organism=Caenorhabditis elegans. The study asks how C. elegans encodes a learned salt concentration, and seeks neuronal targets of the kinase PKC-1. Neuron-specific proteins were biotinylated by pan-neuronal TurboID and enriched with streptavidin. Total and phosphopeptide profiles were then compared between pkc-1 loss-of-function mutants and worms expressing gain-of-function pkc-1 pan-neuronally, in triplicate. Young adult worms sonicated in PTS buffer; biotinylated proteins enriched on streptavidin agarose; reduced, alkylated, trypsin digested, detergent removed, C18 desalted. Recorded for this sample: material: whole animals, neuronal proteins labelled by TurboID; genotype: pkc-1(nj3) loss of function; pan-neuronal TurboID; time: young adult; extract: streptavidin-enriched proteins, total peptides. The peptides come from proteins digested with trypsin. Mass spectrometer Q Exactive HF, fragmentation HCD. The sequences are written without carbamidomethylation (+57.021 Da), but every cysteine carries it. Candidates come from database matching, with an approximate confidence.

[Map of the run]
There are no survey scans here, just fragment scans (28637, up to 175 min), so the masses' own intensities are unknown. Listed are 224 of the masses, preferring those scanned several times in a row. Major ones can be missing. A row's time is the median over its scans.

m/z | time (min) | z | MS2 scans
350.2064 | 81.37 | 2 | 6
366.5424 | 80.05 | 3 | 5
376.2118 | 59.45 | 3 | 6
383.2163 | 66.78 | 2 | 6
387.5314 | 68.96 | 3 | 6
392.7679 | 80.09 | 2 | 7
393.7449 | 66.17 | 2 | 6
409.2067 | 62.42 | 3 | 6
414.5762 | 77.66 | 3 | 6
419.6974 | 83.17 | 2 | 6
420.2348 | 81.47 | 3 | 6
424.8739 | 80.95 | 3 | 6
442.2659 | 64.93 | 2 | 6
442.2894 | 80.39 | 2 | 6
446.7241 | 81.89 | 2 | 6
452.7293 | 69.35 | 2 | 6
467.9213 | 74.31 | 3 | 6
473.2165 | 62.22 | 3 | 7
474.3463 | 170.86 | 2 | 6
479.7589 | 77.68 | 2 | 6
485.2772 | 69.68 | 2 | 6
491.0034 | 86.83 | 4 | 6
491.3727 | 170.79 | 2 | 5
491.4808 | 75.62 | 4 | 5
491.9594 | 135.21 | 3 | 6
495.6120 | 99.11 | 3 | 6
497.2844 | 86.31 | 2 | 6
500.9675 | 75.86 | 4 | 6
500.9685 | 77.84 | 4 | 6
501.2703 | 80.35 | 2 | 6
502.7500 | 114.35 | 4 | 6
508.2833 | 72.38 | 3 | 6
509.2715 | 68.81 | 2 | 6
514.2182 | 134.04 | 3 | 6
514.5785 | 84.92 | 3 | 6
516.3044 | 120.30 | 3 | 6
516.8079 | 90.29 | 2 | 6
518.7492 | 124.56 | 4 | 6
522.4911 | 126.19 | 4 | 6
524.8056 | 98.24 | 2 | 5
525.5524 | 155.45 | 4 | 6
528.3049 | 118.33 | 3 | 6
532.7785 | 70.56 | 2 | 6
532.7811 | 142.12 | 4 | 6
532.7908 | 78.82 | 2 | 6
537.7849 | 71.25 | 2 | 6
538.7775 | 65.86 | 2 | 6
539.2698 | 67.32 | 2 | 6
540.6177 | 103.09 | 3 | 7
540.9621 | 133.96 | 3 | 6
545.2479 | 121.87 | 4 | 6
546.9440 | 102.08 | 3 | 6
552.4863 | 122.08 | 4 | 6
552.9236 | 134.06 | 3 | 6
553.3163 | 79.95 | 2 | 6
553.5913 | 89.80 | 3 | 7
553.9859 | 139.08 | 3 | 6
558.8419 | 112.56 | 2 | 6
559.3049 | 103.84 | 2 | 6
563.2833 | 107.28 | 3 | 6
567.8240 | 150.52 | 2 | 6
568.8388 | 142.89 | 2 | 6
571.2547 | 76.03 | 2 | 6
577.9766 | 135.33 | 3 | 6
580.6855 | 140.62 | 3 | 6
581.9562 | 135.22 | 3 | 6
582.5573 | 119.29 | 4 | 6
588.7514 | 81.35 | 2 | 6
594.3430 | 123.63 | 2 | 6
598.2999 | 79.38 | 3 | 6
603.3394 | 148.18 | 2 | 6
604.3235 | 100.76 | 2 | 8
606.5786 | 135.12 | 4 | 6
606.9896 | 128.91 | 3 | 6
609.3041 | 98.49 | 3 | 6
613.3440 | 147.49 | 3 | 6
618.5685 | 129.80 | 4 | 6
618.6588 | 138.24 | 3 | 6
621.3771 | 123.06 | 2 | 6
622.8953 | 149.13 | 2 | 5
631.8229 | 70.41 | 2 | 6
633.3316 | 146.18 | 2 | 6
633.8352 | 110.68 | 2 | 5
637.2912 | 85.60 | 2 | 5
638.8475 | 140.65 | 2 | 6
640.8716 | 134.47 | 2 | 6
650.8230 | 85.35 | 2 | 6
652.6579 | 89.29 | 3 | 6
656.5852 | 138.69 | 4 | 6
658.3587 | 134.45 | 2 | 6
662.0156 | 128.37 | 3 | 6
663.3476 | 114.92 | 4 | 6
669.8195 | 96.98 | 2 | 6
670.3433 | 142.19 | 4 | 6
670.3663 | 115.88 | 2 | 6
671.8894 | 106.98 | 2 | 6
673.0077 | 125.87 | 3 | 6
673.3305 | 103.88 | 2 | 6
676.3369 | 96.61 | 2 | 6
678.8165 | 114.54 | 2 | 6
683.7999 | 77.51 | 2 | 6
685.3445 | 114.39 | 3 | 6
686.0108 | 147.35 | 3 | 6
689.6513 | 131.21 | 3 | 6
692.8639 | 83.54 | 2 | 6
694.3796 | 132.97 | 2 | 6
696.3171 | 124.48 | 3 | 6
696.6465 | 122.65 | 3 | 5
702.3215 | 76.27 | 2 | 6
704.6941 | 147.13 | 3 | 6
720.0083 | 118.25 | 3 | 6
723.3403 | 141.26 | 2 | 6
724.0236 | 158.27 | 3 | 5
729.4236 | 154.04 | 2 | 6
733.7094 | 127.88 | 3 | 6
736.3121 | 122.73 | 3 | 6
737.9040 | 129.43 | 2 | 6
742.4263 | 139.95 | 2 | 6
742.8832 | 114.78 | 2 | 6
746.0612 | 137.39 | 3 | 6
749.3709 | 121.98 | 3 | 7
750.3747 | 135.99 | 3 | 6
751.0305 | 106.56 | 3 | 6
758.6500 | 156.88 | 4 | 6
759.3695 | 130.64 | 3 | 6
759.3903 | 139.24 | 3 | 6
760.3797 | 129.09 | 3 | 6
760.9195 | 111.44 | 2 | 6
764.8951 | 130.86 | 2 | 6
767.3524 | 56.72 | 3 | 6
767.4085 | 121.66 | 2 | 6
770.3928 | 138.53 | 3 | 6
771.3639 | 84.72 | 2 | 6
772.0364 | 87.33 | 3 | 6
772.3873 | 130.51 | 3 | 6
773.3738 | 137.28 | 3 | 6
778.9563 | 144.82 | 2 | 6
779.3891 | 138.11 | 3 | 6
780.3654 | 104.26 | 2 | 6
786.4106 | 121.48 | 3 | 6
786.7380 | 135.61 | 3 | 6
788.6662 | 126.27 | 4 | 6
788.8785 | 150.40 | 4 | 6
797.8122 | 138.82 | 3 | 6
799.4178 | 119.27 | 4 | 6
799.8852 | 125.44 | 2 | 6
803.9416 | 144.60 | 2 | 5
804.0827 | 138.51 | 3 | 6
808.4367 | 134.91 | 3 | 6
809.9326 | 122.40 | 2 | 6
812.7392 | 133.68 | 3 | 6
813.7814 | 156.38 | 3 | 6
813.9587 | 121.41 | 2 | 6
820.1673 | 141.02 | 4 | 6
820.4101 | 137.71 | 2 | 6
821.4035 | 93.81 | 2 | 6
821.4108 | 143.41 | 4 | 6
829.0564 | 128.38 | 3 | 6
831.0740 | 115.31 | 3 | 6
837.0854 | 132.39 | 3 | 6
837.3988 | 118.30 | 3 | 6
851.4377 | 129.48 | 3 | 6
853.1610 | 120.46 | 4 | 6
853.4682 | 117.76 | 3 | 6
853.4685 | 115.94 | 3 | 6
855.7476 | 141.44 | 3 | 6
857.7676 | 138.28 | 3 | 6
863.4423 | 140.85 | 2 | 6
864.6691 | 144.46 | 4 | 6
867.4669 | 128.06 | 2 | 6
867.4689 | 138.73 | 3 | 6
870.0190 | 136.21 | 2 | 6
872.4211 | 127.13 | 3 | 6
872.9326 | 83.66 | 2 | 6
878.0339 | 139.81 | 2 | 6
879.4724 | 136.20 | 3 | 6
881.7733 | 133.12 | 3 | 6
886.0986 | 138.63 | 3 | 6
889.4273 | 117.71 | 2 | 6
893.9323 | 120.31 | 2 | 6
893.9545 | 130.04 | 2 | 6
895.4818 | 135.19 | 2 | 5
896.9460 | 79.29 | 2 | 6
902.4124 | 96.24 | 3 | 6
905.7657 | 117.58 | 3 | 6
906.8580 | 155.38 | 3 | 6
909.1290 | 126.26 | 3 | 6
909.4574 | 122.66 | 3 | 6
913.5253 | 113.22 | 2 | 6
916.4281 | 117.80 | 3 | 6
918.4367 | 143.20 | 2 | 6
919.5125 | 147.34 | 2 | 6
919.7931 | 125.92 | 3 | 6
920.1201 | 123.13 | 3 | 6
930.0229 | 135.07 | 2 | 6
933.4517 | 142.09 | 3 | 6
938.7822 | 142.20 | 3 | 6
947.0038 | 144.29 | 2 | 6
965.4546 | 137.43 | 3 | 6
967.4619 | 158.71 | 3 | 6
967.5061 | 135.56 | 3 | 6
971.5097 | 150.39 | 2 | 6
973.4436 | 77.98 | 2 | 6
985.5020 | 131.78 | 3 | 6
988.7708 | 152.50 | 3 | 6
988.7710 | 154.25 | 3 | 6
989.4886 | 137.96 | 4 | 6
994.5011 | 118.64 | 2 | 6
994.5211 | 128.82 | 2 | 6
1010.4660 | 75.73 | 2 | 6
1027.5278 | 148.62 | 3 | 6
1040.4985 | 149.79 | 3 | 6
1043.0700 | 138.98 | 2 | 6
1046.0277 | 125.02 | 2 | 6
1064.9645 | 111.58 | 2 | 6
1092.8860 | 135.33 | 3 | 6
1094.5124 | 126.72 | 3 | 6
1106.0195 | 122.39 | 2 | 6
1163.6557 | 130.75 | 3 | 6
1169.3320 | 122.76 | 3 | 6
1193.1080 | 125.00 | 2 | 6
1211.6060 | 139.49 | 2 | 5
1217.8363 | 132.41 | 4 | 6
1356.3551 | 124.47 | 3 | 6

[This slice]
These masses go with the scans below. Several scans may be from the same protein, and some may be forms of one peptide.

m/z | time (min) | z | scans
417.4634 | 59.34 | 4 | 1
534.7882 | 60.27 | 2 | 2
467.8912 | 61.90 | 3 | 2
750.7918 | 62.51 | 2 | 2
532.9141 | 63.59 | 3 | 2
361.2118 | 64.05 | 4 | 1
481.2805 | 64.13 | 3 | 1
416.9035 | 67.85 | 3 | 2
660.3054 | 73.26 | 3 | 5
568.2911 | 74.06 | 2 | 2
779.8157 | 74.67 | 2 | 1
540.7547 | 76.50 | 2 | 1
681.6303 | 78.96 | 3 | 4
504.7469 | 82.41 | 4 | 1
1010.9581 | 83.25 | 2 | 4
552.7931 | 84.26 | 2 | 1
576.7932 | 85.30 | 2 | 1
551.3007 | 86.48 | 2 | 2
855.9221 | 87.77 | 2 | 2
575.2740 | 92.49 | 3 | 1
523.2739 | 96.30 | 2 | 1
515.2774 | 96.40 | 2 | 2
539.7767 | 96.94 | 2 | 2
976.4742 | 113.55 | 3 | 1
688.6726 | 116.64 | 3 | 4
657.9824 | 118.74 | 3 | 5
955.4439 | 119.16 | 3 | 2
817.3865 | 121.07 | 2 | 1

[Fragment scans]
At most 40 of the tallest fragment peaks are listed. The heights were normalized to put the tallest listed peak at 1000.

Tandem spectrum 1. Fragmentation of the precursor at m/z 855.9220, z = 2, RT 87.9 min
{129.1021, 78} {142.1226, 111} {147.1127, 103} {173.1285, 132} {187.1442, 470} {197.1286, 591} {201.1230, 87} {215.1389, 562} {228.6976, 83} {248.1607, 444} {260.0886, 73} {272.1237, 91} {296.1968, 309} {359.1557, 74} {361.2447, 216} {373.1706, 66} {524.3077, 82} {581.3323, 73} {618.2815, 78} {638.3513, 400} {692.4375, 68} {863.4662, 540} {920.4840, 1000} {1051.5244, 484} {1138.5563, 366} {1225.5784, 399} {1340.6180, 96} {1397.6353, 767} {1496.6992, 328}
What each peak is:
147.11 → y1 +K
248.16 → y2 +T
361.24 → y3 +I
524.31 → y4 +Y
581.33 → y5 +G
638.35 → y6 +G
863.47 → y8 +PQ
920.48 → y9 +G
1051.52 → y10 +M
1138.56 → y11 +S
1225.58 → y12 +S
1340.62 → y13 +D
1397.64 → y14 +G
1496.70 → y15 +V
215.14 → b2 +IT
129.10 → y1-18
197.13 → b2-18
296.20 → b3-18
187.14 → a2
173.13 → int. TV-28
201.12 → int. TV
260.09 → int. GDS
272.12 → int. VGD
359.16 → int. VGDS
373.17 → int. TVGD
Likeliest peptide: ITVGDSSMGPQGGYITK (firm)

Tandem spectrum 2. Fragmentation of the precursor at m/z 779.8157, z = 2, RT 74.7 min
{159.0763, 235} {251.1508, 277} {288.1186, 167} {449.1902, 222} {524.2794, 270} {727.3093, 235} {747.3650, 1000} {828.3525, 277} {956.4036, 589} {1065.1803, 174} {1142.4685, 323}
What each peak is:
449.19 → y3 +CNR
727.31 → y5 +MF
828.35 → y6 +T
956.40 → y7 +Q
1142.47 → y9 +GE
159.08 → b2 +TG
288.12 → b3 +E
Likeliest peptide: TGEEGEQTMFCNR (firm)

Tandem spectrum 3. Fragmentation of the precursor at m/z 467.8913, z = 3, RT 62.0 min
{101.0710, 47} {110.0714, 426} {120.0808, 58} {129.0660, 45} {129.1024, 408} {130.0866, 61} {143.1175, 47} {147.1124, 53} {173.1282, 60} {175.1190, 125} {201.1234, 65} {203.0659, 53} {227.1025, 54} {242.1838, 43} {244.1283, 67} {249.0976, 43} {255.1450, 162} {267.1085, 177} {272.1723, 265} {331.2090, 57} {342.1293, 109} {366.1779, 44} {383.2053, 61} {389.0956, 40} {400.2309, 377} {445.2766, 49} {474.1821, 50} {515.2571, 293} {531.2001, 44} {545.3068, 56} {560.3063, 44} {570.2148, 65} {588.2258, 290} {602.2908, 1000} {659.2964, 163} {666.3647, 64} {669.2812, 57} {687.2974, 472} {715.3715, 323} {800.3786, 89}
What each peak is:
175.12 → y1 +R
272.17 → y2 +P
400.23 → y3 +Q
515.26 → y4 +D
602.29 → y5 +S
715.37 → y6 +I
244.13 → b2 +KD
474.18 → b4 +DD
531.20 → b5 +G
588.23 → b6 +G
687.30 → b7 +V
800.38 → b8 +I
255.15 → y2-17
383.21 → y3-17
227.10 → b2-17
342.13 → b3-17
570.21 → b6-18
669.28 → b7-18
659.30 → a7
173.13 → int. IS-28
201.12 → int. IS
203.07 → int. SD
101.07 → immonium Q
Likeliest peptide: KDDDGGVISDQPR (firm)

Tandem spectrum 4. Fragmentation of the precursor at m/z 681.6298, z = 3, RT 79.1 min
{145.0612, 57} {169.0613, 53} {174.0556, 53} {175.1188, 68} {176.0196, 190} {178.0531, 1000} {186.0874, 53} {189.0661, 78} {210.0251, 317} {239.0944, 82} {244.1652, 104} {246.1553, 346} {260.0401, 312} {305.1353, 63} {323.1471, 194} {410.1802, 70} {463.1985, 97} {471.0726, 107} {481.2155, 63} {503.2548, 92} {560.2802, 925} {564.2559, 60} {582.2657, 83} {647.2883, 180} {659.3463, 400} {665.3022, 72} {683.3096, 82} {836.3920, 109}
What each peak is: none
Likeliest peptide: not identified

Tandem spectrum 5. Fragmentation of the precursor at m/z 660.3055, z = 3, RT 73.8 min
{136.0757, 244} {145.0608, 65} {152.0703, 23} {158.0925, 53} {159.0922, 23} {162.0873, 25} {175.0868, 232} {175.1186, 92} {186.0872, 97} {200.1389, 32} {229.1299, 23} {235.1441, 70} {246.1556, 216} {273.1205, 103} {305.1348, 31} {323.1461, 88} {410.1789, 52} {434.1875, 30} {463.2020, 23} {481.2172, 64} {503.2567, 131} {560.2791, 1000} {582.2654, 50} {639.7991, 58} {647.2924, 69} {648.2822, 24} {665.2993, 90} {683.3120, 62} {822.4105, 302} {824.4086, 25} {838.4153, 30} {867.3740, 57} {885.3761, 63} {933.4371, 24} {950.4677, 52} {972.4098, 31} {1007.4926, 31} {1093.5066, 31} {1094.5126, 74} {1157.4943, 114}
What each peak is: none
Likeliest peptide: no reliable match

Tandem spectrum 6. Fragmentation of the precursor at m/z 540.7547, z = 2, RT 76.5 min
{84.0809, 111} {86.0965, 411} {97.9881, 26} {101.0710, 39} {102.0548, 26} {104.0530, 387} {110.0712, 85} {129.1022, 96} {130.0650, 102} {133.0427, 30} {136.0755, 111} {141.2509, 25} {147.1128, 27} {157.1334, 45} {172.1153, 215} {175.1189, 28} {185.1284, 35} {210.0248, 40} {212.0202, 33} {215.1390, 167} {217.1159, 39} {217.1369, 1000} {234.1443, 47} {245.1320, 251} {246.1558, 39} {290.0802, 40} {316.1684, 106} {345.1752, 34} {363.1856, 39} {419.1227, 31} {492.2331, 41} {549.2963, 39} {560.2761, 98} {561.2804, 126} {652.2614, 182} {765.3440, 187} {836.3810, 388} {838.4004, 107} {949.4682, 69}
What each peak is:
147.11 → y1 +K
234.14 → y2 +S
363.19 → y3 +E
492.23 → y4 +E
652.26 → y5 +C
765.34 → y6 +L
836.38 → y7 +A
949.47 → y8 +L
245.13 → b2 +ML
316.17 → b3 +A
129.10 → y1-18
217.12 → y2-17
345.18 → y3-18
217.14 → a2
157.13 → int. LA-28
185.13 → int. LA
290.08 → int. CE
419.12 → int. CEE
84.08 → immonium K-17
86.10 → immonium L/I
102.05 → immonium E
104.05 → immonium M
133.04 → immonium C(cam)
Likeliest peptide: MLALCEESK (firm)

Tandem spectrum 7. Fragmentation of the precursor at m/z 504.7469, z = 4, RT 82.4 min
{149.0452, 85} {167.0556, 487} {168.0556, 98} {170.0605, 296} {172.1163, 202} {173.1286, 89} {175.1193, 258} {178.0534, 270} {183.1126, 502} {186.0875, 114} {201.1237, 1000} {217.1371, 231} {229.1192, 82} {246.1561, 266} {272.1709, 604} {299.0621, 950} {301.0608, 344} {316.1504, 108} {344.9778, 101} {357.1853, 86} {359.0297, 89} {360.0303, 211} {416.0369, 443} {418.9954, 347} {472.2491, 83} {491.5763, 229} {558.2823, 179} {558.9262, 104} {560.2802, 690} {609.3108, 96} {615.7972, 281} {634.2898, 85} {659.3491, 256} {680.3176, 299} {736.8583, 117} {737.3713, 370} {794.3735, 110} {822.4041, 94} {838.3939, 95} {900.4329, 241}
What each peak is:
175.12 → y1 +R
272.17 → y2 +P
472.25 → y4 +AE
609.31 → y5 +H
737.37 → y6 +Q
900.43 → y7 +Y
558.28 → y9^2 +SK
615.80 → y10^2 +D
680.32 → y11^2 +E
736.86 → y12^2 +L
491.58 → y12^3
794.37 → y13^2 +D
558.93 → y14^3 +S
229.12 → b2 +EV
201.12 → a2
316.15 → int. LSD
Likeliest peptide: EVLSDLEDSKYQHAEPR (firm)

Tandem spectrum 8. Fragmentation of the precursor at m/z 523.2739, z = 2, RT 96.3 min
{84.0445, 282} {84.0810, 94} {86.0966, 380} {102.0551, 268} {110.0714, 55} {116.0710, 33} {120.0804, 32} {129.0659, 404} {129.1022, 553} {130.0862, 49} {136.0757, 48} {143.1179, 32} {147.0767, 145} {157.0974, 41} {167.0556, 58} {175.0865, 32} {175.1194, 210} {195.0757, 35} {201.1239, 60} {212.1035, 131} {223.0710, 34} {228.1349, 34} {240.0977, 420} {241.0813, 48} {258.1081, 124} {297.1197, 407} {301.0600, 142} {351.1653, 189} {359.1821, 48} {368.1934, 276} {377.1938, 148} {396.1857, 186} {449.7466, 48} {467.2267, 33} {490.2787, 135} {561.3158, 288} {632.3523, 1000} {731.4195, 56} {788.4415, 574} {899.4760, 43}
What each peak is:
175.12 → y1 +R
377.19 → y2 +W(+15.99)
490.28 → y3 +L
561.32 → y4 +A
632.35 → y5 +A
731.42 → y6 +V
788.44 → y7 +G
258.11 → b2 +EQ
359.18 → y2-18
899.48 → y8-17
240.10 → b2-18
241.08 → b2-17
297.12 → b3-18
396.19 → b4-18
467.23 → b5-18
102.06 → a1
129.10 → int. GV-28
157.10 → int. GV
228.13 → int. GVA
84.04 → immonium E-18
86.10 → immonium L/I
Likeliest peptide: EQGVAALW(+15.99)R (good)

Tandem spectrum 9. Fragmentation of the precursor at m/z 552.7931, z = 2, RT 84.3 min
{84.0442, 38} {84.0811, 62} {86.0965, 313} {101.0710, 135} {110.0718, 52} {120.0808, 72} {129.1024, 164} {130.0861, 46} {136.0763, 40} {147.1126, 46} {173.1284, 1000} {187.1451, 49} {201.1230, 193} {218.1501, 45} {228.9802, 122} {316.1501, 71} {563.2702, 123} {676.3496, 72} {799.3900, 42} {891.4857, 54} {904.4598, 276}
What each peak is:
147.11 → y1 +K
218.15 → y2 +A
563.27 → y5 +SEE
676.35 → y6 +L
904.46 → y8 +DL
201.12 → b2 +TV
316.15 → b3 +D
129.10 → y1-18
130.09 → y1-17
173.13 → a2
84.04 → immonium E-18
84.08 → immonium K-17
86.10 → immonium L/I
Likeliest peptide: TVDLLSEEAK (firm)

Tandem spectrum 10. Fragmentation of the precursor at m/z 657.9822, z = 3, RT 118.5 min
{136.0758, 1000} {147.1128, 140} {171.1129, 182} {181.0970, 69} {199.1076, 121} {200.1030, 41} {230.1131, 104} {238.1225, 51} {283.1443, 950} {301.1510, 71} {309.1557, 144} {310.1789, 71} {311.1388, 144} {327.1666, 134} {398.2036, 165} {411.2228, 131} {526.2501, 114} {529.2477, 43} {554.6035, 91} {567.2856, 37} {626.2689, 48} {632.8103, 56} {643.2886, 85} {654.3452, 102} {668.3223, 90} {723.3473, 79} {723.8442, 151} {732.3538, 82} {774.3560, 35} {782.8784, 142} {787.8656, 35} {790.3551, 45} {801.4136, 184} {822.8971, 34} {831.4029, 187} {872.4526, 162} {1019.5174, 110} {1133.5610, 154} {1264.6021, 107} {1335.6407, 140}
What each peak is:
147.11 → y1 +K
310.18 → y2 +Y
411.22 → y3 +T
526.25 → y4 +D
654.35 → y5 +K
801.41 → y6 +F
872.45 → y7 +A
1019.52 → y8 +F
1133.56 → y9 +N
567.29 → y9^2
1264.60 → y10 +M
632.81 → y10^2
1335.64 → y11 +A
668.32 → y11^2
732.35 → y12^2 +Q
782.88 → y13^2 +T
831.40 → y14^2 +P
554.60 → y14^3
311.14 → b2 +YF
723.84 → b12^2
723.35 → y12-18^2
774.36 → y13-17^2
822.90 → y14-17^2
283.14 → a2
171.11 → int. PT-28
181.10 → int. PT-18
199.11 → int. PT
200.10 → int. QA
230.11 → int. TQ
301.15 → int. TQA
309.16 → int. PTQ-18
327.17 → int. PTQ
398.20 → int. PTQA
643.29 → int. PTQAMN
136.08 → immonium Y
Likeliest peptide: YFPTQAMNFAFKDTYK (firm)

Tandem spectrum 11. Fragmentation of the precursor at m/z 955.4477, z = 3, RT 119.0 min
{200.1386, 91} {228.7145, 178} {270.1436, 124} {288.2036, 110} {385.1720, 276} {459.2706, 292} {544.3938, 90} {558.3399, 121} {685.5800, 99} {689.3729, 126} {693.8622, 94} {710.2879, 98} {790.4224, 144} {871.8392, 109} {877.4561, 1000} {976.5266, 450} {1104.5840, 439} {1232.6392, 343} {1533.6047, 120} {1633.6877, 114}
What each peak is:
288.20 → y2 +LR
459.27 → y4 +GN
558.34 → y5 +V
689.37 → y6 +M
790.42 → y7 +T
877.46 → y8 +S
976.53 → y9 +V
1104.58 → y10 +Q
1232.64 → y11 +Q
710.29 → b12^2
1533.60 → b13 +N
Likeliest peptide: ITNDAREDEMDENVQQVSTMVGNLR (good)

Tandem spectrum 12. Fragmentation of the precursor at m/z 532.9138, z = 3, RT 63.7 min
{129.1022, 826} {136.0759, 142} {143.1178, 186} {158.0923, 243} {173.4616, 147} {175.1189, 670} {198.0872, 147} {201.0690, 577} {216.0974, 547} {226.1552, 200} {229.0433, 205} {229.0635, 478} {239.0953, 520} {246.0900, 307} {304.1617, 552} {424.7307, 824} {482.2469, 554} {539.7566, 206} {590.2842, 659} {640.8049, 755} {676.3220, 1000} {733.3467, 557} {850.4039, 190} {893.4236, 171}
What each peak is:
175.12 → y1 +R
424.73 → y7^2
482.25 → y8^2 +D
539.76 → y9^2 +D
590.28 → y10^2 +T
640.80 → y11^2 +T
676.32 → y12^2 +A
733.35 → y13^2 +N
246.09 → b2 +MN
158.09 → y1-17
229.06 → b2-17
Likeliest peptide: MNATTDDSLESTRR (firm)

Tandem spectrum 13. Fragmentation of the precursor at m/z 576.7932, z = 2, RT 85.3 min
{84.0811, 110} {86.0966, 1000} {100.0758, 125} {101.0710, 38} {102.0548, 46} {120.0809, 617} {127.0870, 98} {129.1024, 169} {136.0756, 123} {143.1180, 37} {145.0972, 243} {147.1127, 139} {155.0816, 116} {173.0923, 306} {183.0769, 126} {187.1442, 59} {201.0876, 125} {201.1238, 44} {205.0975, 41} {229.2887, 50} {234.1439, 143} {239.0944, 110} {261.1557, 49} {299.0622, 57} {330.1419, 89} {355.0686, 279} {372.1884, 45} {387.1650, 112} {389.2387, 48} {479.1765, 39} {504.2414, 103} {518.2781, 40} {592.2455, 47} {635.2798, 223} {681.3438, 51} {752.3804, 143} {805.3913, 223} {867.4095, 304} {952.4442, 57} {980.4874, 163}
What each peak is:
147.11 → y1 +K
389.24 → y3 +LE
518.28 → y4 +E
681.34 → y5 +Y
752.38 → y6 +A
867.41 → y7 +D
980.49 → y8 +L
173.09 → b2 +AT
129.10 → y1-18
155.08 → b2-18
145.10 → a2
479.18 → int. DAYE
84.08 → immonium K-17
86.10 → immonium L/I
102.05 → immonium E
136.08 → immonium Y
Likeliest peptide: ATLDAYELEK (firm)

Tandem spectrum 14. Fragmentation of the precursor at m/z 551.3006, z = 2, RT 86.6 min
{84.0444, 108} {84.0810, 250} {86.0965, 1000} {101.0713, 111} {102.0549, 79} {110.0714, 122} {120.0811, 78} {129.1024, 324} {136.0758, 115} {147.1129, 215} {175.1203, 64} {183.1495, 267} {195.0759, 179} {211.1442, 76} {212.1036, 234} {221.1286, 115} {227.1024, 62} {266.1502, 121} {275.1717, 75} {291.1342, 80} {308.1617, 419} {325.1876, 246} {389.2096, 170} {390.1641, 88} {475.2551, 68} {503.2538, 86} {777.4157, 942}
What each peak is:
147.11 → y1 +K
275.17 → y2 +Q
777.42 → y6
389.21 → y6^2
212.10 → b2 +NP
325.19 → b3 +L
129.10 → y1-18
195.08 → b2-17
308.16 → b3-17
183.15 → int. PL-28
211.14 → int. PL
227.10 → int. PE
390.16 → int. PEY
503.25 → int. LPEY
84.04 → immonium E-18
84.08 → immonium K-17
86.10 → immonium L/I
101.07 → immonium Q
102.05 → immonium E
136.08 → immonium Y
Likeliest peptide: NPLPEYLQK (good)

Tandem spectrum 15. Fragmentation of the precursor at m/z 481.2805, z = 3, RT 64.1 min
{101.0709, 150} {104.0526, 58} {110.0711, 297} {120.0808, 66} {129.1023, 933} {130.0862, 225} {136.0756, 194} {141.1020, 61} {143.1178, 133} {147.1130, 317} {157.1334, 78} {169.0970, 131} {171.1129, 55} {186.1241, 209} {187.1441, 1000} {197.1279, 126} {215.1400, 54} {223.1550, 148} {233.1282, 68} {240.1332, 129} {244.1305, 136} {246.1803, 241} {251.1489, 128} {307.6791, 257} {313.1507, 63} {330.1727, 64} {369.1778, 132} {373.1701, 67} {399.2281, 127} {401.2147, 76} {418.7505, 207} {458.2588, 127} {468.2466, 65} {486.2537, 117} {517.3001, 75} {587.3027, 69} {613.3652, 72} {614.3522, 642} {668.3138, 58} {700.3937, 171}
What each peak is:
147.11 → y1 +K
246.18 → y2 +V
517.30 → y5 +AAE
614.35 → y6 +P
307.68 → y6^2
215.14 → b2 +TI
458.26 → b4 +DK
587.30 → b5 +E
700.39 → b6 +I
129.10 → y1-18
130.09 → y1-17
197.13 → b2-18
187.14 → a2
141.10 → int. PA-28
169.10 → int. PA
240.13 → int. PAA
244.13 → int. DK
369.18 → int. PAAE
373.17 → int. DKE
468.25 → int. PAAEV
486.25 → int. IDKE
Likeliest peptide: TIDKEIKPAAEVK (firm)

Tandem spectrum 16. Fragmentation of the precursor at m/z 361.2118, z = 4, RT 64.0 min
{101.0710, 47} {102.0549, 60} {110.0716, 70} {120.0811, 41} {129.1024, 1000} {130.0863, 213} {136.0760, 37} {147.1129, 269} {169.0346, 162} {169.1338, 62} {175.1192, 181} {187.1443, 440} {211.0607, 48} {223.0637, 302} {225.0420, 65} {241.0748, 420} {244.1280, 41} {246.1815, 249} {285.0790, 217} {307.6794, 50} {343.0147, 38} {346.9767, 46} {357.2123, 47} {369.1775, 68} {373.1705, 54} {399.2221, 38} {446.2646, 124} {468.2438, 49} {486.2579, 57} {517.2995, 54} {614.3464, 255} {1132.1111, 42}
Same neutral mass as scan 15, at another charge and at about the same time. Shared peaks include that scan's y1, y2, y5, y6 and y6^2.
What each peak is:
147.11 → y1 +K
246.18 → y2 +V
446.26 → y4 +AE
517.30 → y5 +A
614.35 → y6 +P
307.68 → y6^2
129.10 → y1-18
130.09 → y1-17
357.21 → y3-18
187.14 → a2
369.18 → int. PAAE
373.17 → int. DKE
468.24 → int. PAAEV
486.26 → int. IDKE
102.05 → immonium E
Likeliest peptide: TIDKEIKPAAEVK (good)

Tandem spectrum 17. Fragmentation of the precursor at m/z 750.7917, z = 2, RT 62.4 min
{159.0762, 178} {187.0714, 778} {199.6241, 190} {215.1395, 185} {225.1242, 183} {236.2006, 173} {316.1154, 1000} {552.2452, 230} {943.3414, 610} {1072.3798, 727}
What each peak is:
552.25 → y5
943.34 → y8 +CAC
1072.38 → y9 +E
187.07 → b2 +AD
316.12 → b3 +E
159.08 → a2
Likeliest peptide: ADEIECACCGTSK (good)

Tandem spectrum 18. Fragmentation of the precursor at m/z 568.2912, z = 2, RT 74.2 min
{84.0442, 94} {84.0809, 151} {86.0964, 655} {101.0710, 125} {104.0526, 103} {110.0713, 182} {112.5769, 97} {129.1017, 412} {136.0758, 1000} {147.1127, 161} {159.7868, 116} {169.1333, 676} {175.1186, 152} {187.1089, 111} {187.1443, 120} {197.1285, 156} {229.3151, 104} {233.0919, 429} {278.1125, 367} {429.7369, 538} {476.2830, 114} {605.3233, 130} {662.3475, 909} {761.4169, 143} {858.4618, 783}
What each peak is:
175.12 → y1 +R
476.28 → y4 +STL
605.32 → y5 +E
662.35 → y6 +G
761.42 → y7 +V
858.46 → y8 +P
429.74 → y8^2
278.11 → b2 +YN
169.13 → int. PV-28
197.13 → int. PV
84.04 → immonium E-18
86.10 → immonium L/I
136.08 → immonium Y
Likeliest peptide: YNPVGESTLR (firm)

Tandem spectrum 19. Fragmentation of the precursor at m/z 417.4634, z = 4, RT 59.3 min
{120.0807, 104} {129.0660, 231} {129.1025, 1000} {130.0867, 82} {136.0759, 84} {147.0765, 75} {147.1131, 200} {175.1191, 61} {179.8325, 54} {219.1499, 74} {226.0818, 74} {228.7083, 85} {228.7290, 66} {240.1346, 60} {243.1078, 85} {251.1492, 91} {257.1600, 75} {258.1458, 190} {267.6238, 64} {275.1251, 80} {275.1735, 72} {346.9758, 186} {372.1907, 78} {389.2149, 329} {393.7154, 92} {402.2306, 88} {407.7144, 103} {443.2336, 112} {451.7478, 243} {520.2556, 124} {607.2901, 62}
What each peak is:
147.11 → y1 +K
275.17 → y2 +Q
389.21 → y3 +N
520.26 → y4 +M
607.29 → y5 +S
451.75 → b8^2
129.10 → y1-18
130.09 → y1-17
257.16 → y2-18
258.15 → y2-17
372.19 → y3-17
407.71 → b7-17^2
443.23 → b8-17^2
Likeliest peptide: KVDTHIHAASSMNQK (good)

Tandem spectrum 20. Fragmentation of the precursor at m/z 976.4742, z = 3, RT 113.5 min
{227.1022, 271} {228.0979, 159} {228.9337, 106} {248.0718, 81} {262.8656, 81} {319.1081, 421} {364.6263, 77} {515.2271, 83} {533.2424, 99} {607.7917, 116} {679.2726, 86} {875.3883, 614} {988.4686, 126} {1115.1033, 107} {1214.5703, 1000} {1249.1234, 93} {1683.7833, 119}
What each peak is:
679.27 → y5
875.39 → y7 +PV
988.47 → y8 +L
1214.57 → y10 +PE
607.79 → y10^2
1683.78 → y15
248.07 → b2 +SC
319.11 → b3 +A
533.24 → b5 +LT
515.23 → b5-18
227.10 → int. PE
Likeliest peptide: SCALTILNENKPGDSIPELPVNCEEK (good)

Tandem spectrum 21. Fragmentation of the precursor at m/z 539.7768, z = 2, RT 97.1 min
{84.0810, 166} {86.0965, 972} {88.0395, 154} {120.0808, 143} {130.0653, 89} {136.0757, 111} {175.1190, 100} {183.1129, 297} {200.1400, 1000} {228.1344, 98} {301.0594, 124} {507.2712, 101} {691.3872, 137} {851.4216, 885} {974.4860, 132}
What each peak is:
175.12 → y1 +R
507.27 → y4 +NAF
691.39 → y6 +AL
851.42 → y7 +C
228.13 → b2 +NI
200.14 → a2
86.10 → immonium L/I
120.08 → immonium F
Likeliest peptide: NICALNAFR (firm)

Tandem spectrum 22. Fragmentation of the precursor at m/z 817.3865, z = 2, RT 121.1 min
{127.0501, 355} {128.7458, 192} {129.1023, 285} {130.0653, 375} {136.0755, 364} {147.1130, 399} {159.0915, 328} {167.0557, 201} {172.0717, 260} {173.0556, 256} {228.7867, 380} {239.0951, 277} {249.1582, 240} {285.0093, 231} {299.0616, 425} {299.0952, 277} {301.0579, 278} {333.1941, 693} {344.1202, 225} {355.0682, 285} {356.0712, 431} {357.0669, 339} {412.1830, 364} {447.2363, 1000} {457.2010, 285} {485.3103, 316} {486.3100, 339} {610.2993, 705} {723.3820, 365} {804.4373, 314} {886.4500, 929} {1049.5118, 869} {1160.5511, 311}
What each peak is:
147.11 → y1 +K
333.19 → y2 +W
447.24 → y3 +N
610.30 → y4 +Y
723.38 → y5 +L
886.45 → y6 +Y
1049.51 → y7 +Y
173.06 → b2 +GD
344.12 → b4 +GN
457.20 → b5 +L
129.10 → y1-18
1160.55 → y8-17
172.07 → int. GN
136.08 → immonium Y
159.09 → immonium W
Likeliest peptide: GDGNLQYYLYNWK (firm)

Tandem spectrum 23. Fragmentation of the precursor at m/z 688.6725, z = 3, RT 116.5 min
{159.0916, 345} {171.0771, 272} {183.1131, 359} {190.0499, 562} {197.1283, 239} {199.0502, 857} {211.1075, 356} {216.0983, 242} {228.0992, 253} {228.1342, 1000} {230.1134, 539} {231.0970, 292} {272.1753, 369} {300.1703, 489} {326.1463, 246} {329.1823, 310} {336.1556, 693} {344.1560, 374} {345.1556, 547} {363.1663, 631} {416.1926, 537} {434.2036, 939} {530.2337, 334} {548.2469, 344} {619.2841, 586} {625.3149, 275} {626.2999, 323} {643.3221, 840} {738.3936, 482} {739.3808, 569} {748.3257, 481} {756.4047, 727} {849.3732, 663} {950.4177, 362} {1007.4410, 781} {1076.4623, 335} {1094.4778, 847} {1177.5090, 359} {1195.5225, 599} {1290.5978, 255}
What each peak is: none
Likeliest peptide: no confident match

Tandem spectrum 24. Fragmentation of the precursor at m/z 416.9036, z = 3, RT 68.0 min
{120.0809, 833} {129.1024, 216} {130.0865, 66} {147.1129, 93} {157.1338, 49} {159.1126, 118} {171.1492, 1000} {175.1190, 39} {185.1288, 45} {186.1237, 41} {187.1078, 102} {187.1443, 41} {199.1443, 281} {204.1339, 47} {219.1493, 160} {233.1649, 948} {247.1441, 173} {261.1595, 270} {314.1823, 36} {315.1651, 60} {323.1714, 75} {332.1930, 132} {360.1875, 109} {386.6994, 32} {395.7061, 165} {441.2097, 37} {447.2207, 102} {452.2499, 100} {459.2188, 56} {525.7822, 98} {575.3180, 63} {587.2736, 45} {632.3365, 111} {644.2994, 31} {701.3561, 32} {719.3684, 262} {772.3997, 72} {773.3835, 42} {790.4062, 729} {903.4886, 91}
What each peak is:
147.11 → y1 +K
204.13 → y2 +G
332.19 → y3 +Q
447.22 → y4 +D
575.32 → y5 +K
632.34 → y6 +G
719.37 → y7 +S
360.19 → y7^2
790.41 → y8 +A
395.71 → y8^2
903.49 → y9 +I
452.25 → y9^2
525.78 → y10^2 +F
199.14 → b2 +VV
129.10 → y1-18
130.09 → y1-17
186.12 → y2-18
187.11 → y2-17
314.18 → y3-18
315.17 → y3-17
701.36 → y7-18
772.40 → y8-18
773.38 → y8-17
386.70 → y8-18^2
171.15 → a2
157.13 → int. IA-28
185.13 → int. IA
219.15 → int. VF-28
233.16 → int. FI-28
247.14 → int. VF
261.16 → int. FI
120.08 → immonium F
Likeliest peptide: VVFIASGKDQGK (firm)

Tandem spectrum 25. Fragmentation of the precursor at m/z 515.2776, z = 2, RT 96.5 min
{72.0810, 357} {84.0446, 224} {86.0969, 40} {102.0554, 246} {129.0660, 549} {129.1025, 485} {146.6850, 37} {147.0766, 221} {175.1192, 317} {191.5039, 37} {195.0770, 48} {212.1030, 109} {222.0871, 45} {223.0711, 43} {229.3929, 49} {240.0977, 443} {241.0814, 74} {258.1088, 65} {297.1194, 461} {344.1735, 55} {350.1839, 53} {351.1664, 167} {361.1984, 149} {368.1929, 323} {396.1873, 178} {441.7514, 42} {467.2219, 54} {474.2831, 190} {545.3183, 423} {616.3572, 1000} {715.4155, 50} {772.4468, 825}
Compared with scan 8, the neutral mass is about 15.99 Da lighter. Recurring here: that scan's b2 and y1. Moved by the same mass: that scan's y2 to 361.20, y3 to 474.28, y4 to 545.32, y5 to 616.36, y7 to 772.45.
What each peak is:
175.12 → y1 +R
361.20 → y2 +W
474.28 → y3 +L
545.32 → y4 +A
616.36 → y5 +A
772.45 → y7 +GV
258.11 → b2 +EQ
344.17 → y2-17
240.10 → b2-18
241.08 → b2-17
297.12 → b3-18
396.19 → b4-18
467.22 → b5-18
102.06 → a1
72.08 → immonium V
84.04 → immonium E-18
86.10 → immonium L/I
Likeliest peptide: EQGVAALWR (firm)

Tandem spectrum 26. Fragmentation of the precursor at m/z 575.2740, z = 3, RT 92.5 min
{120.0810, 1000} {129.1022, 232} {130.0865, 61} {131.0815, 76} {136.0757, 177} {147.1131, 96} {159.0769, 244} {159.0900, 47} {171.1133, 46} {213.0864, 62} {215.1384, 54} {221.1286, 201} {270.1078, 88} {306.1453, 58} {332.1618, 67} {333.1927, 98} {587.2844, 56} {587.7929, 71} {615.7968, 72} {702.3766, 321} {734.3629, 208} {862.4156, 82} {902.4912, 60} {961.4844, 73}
What each peak is:
147.11 → y1 +K
333.19 → y2 +W
734.36 → y5 +YTH
862.42 → y6 +Q
961.48 → y7 +V
587.28 → y9^2 +PD
615.80 → y10^2 +G
159.08 → b2 +TG
306.15 → b3 +F
129.10 → y1-18
130.09 → y1-17
131.08 → a2
213.09 → int. PD
270.11 → int. GPD
120.08 → immonium F
136.08 → immonium Y
159.09 → immonium W
Likeliest peptide: TGFSTGPDVQYTHWK (firm)

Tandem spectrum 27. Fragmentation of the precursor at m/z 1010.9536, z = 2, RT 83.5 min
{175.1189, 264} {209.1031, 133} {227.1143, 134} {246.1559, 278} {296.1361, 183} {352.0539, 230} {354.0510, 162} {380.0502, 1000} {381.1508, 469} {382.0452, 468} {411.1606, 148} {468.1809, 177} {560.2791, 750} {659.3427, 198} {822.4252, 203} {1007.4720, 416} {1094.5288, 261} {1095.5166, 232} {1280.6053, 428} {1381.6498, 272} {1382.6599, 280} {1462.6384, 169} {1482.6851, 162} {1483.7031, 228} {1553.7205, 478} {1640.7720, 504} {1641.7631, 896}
What each peak is: none
Likeliest peptide: no peptide assigned

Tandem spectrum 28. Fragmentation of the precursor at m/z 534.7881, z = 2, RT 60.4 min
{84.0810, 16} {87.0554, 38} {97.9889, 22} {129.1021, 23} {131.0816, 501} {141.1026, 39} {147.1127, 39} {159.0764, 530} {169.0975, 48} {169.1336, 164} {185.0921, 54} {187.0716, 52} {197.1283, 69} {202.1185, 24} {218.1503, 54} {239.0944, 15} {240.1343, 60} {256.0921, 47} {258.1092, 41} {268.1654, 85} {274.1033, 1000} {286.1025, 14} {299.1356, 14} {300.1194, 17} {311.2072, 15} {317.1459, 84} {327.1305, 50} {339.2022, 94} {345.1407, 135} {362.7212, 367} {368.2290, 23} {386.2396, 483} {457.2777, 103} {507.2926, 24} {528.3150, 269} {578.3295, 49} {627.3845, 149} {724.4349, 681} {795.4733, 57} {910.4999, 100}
What each peak is:
147.11 → y1 +K
218.15 → y2 +A
386.24 → y4 +PA
457.28 → y5 +A
528.32 → y6 +A
627.38 → y7 +V
724.43 → y8 +P
362.72 → y8^2
795.47 → y9 +A
910.50 → y10 +D
159.08 → b2 +SA
274.10 → b3 +D
345.14 → b4 +A
129.10 → y1-18
368.23 → y4-18
256.09 → b3-18
327.13 → b4-18
131.08 → a2
317.15 → a4
141.10 → int. AP-28
169.10 → int. AP
169.13 → int. PV-28
187.07 → int. AD
197.13 → int. PV
240.13 → int. AAP
258.11 → int. ADA
268.17 → int. APV
339.20 → int. APVA
507.29 → int. PVAAPA
84.08 → immonium K-17
Likeliest peptide: SADAPVAAPAAK (firm)

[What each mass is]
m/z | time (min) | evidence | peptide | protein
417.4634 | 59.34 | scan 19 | KVDTHIHAASSMNQK | ampd-1
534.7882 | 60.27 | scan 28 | SADAPVAAPAAK | prmt-1
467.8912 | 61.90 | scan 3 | KDDDGGVISDQPR | ric-4
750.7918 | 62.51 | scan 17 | ADEIECACCGTSK | npp-9
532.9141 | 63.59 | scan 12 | MNATTDDSLESTRR | ric-4
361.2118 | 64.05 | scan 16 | TIDKEIKPAAEVK | npp-9
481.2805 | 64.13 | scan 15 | TIDKEIKPAAEVK | npp-9
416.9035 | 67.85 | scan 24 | VVFIASGKDQGK | rpl-14
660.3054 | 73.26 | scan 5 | unknown | -
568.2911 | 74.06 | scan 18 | YNPVGESTLR | ampd-1
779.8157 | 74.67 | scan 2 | TGEEGEQTMFCNR | npp-9
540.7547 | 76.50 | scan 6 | MLALCEESK | ric-4
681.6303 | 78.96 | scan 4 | unknown | -
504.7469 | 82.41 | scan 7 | EVLSDLEDSKYQHAEPR | ampd-1
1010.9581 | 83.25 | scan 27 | unknown | -
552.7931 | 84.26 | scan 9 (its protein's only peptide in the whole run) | TVDLLSEEAK | gst-42 (rests on one peptide)
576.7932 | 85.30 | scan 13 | ATLDAYELEK | fln-1
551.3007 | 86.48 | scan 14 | NPLPEYLQK | ampd-1
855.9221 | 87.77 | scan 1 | ITVGDSSMGPQGGYITK | ric-4
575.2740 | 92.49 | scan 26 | TGFSTGPDVQYTHWK | prmt-1
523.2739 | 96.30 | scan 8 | EQGVAALW(+15.99)R | ant-1.1
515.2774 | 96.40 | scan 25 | EQGVAALWR | ant-1.1
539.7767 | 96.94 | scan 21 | NICALNAFR | ampd-1
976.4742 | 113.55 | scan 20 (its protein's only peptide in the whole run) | SCALTILNENKPGDSIPELPVNCEEK | sdha-2 (rests on one peptide)
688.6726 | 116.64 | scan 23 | unknown | -
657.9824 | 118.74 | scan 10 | YFPTQAMNFAFKDTYK | ant-1.1
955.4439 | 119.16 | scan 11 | ITNDAREDEMDENVQQVSTMVGNLR | ric-4
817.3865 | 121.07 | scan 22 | GDGNLQYYLYNWK | nmt-1

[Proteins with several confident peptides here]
- Scans 1, 3, 6, 11 and 12: 5 peptides of Synaptosomal-associated protein (ric-4, O62414). These scans cover residues 18-40 and 109-163 of its 207 residues.
- Scans 2, 15, 16 and 17: 3 peptides of Nuclear Pore complex Protein (npp-9, Q86G90). These scans cover residues 269-281, 421-433 and 475-487 of its 884 residues.
- Scans 7, 14, 18, 19 and 21: 5 peptides of AMP deaminase (ampd-1, A0A2C9C377). These scans cover residues 499-513, 579-588, 609-625, 751-759 and 832-840 of its 948 residues.
- Scans 8, 10 and 25: 2 peptides of ADP/ATP translocase (ant-1.1, O45865). These scans cover residues 68-76 and 85-100 of its 300 residues.
- Scans 26 and 28: 2 peptides of Protein arginine N-methyltransferase 1 (prmt-1, Q9U2X0). These scans cover residues 8-19 and 276-290 of its 348 residues.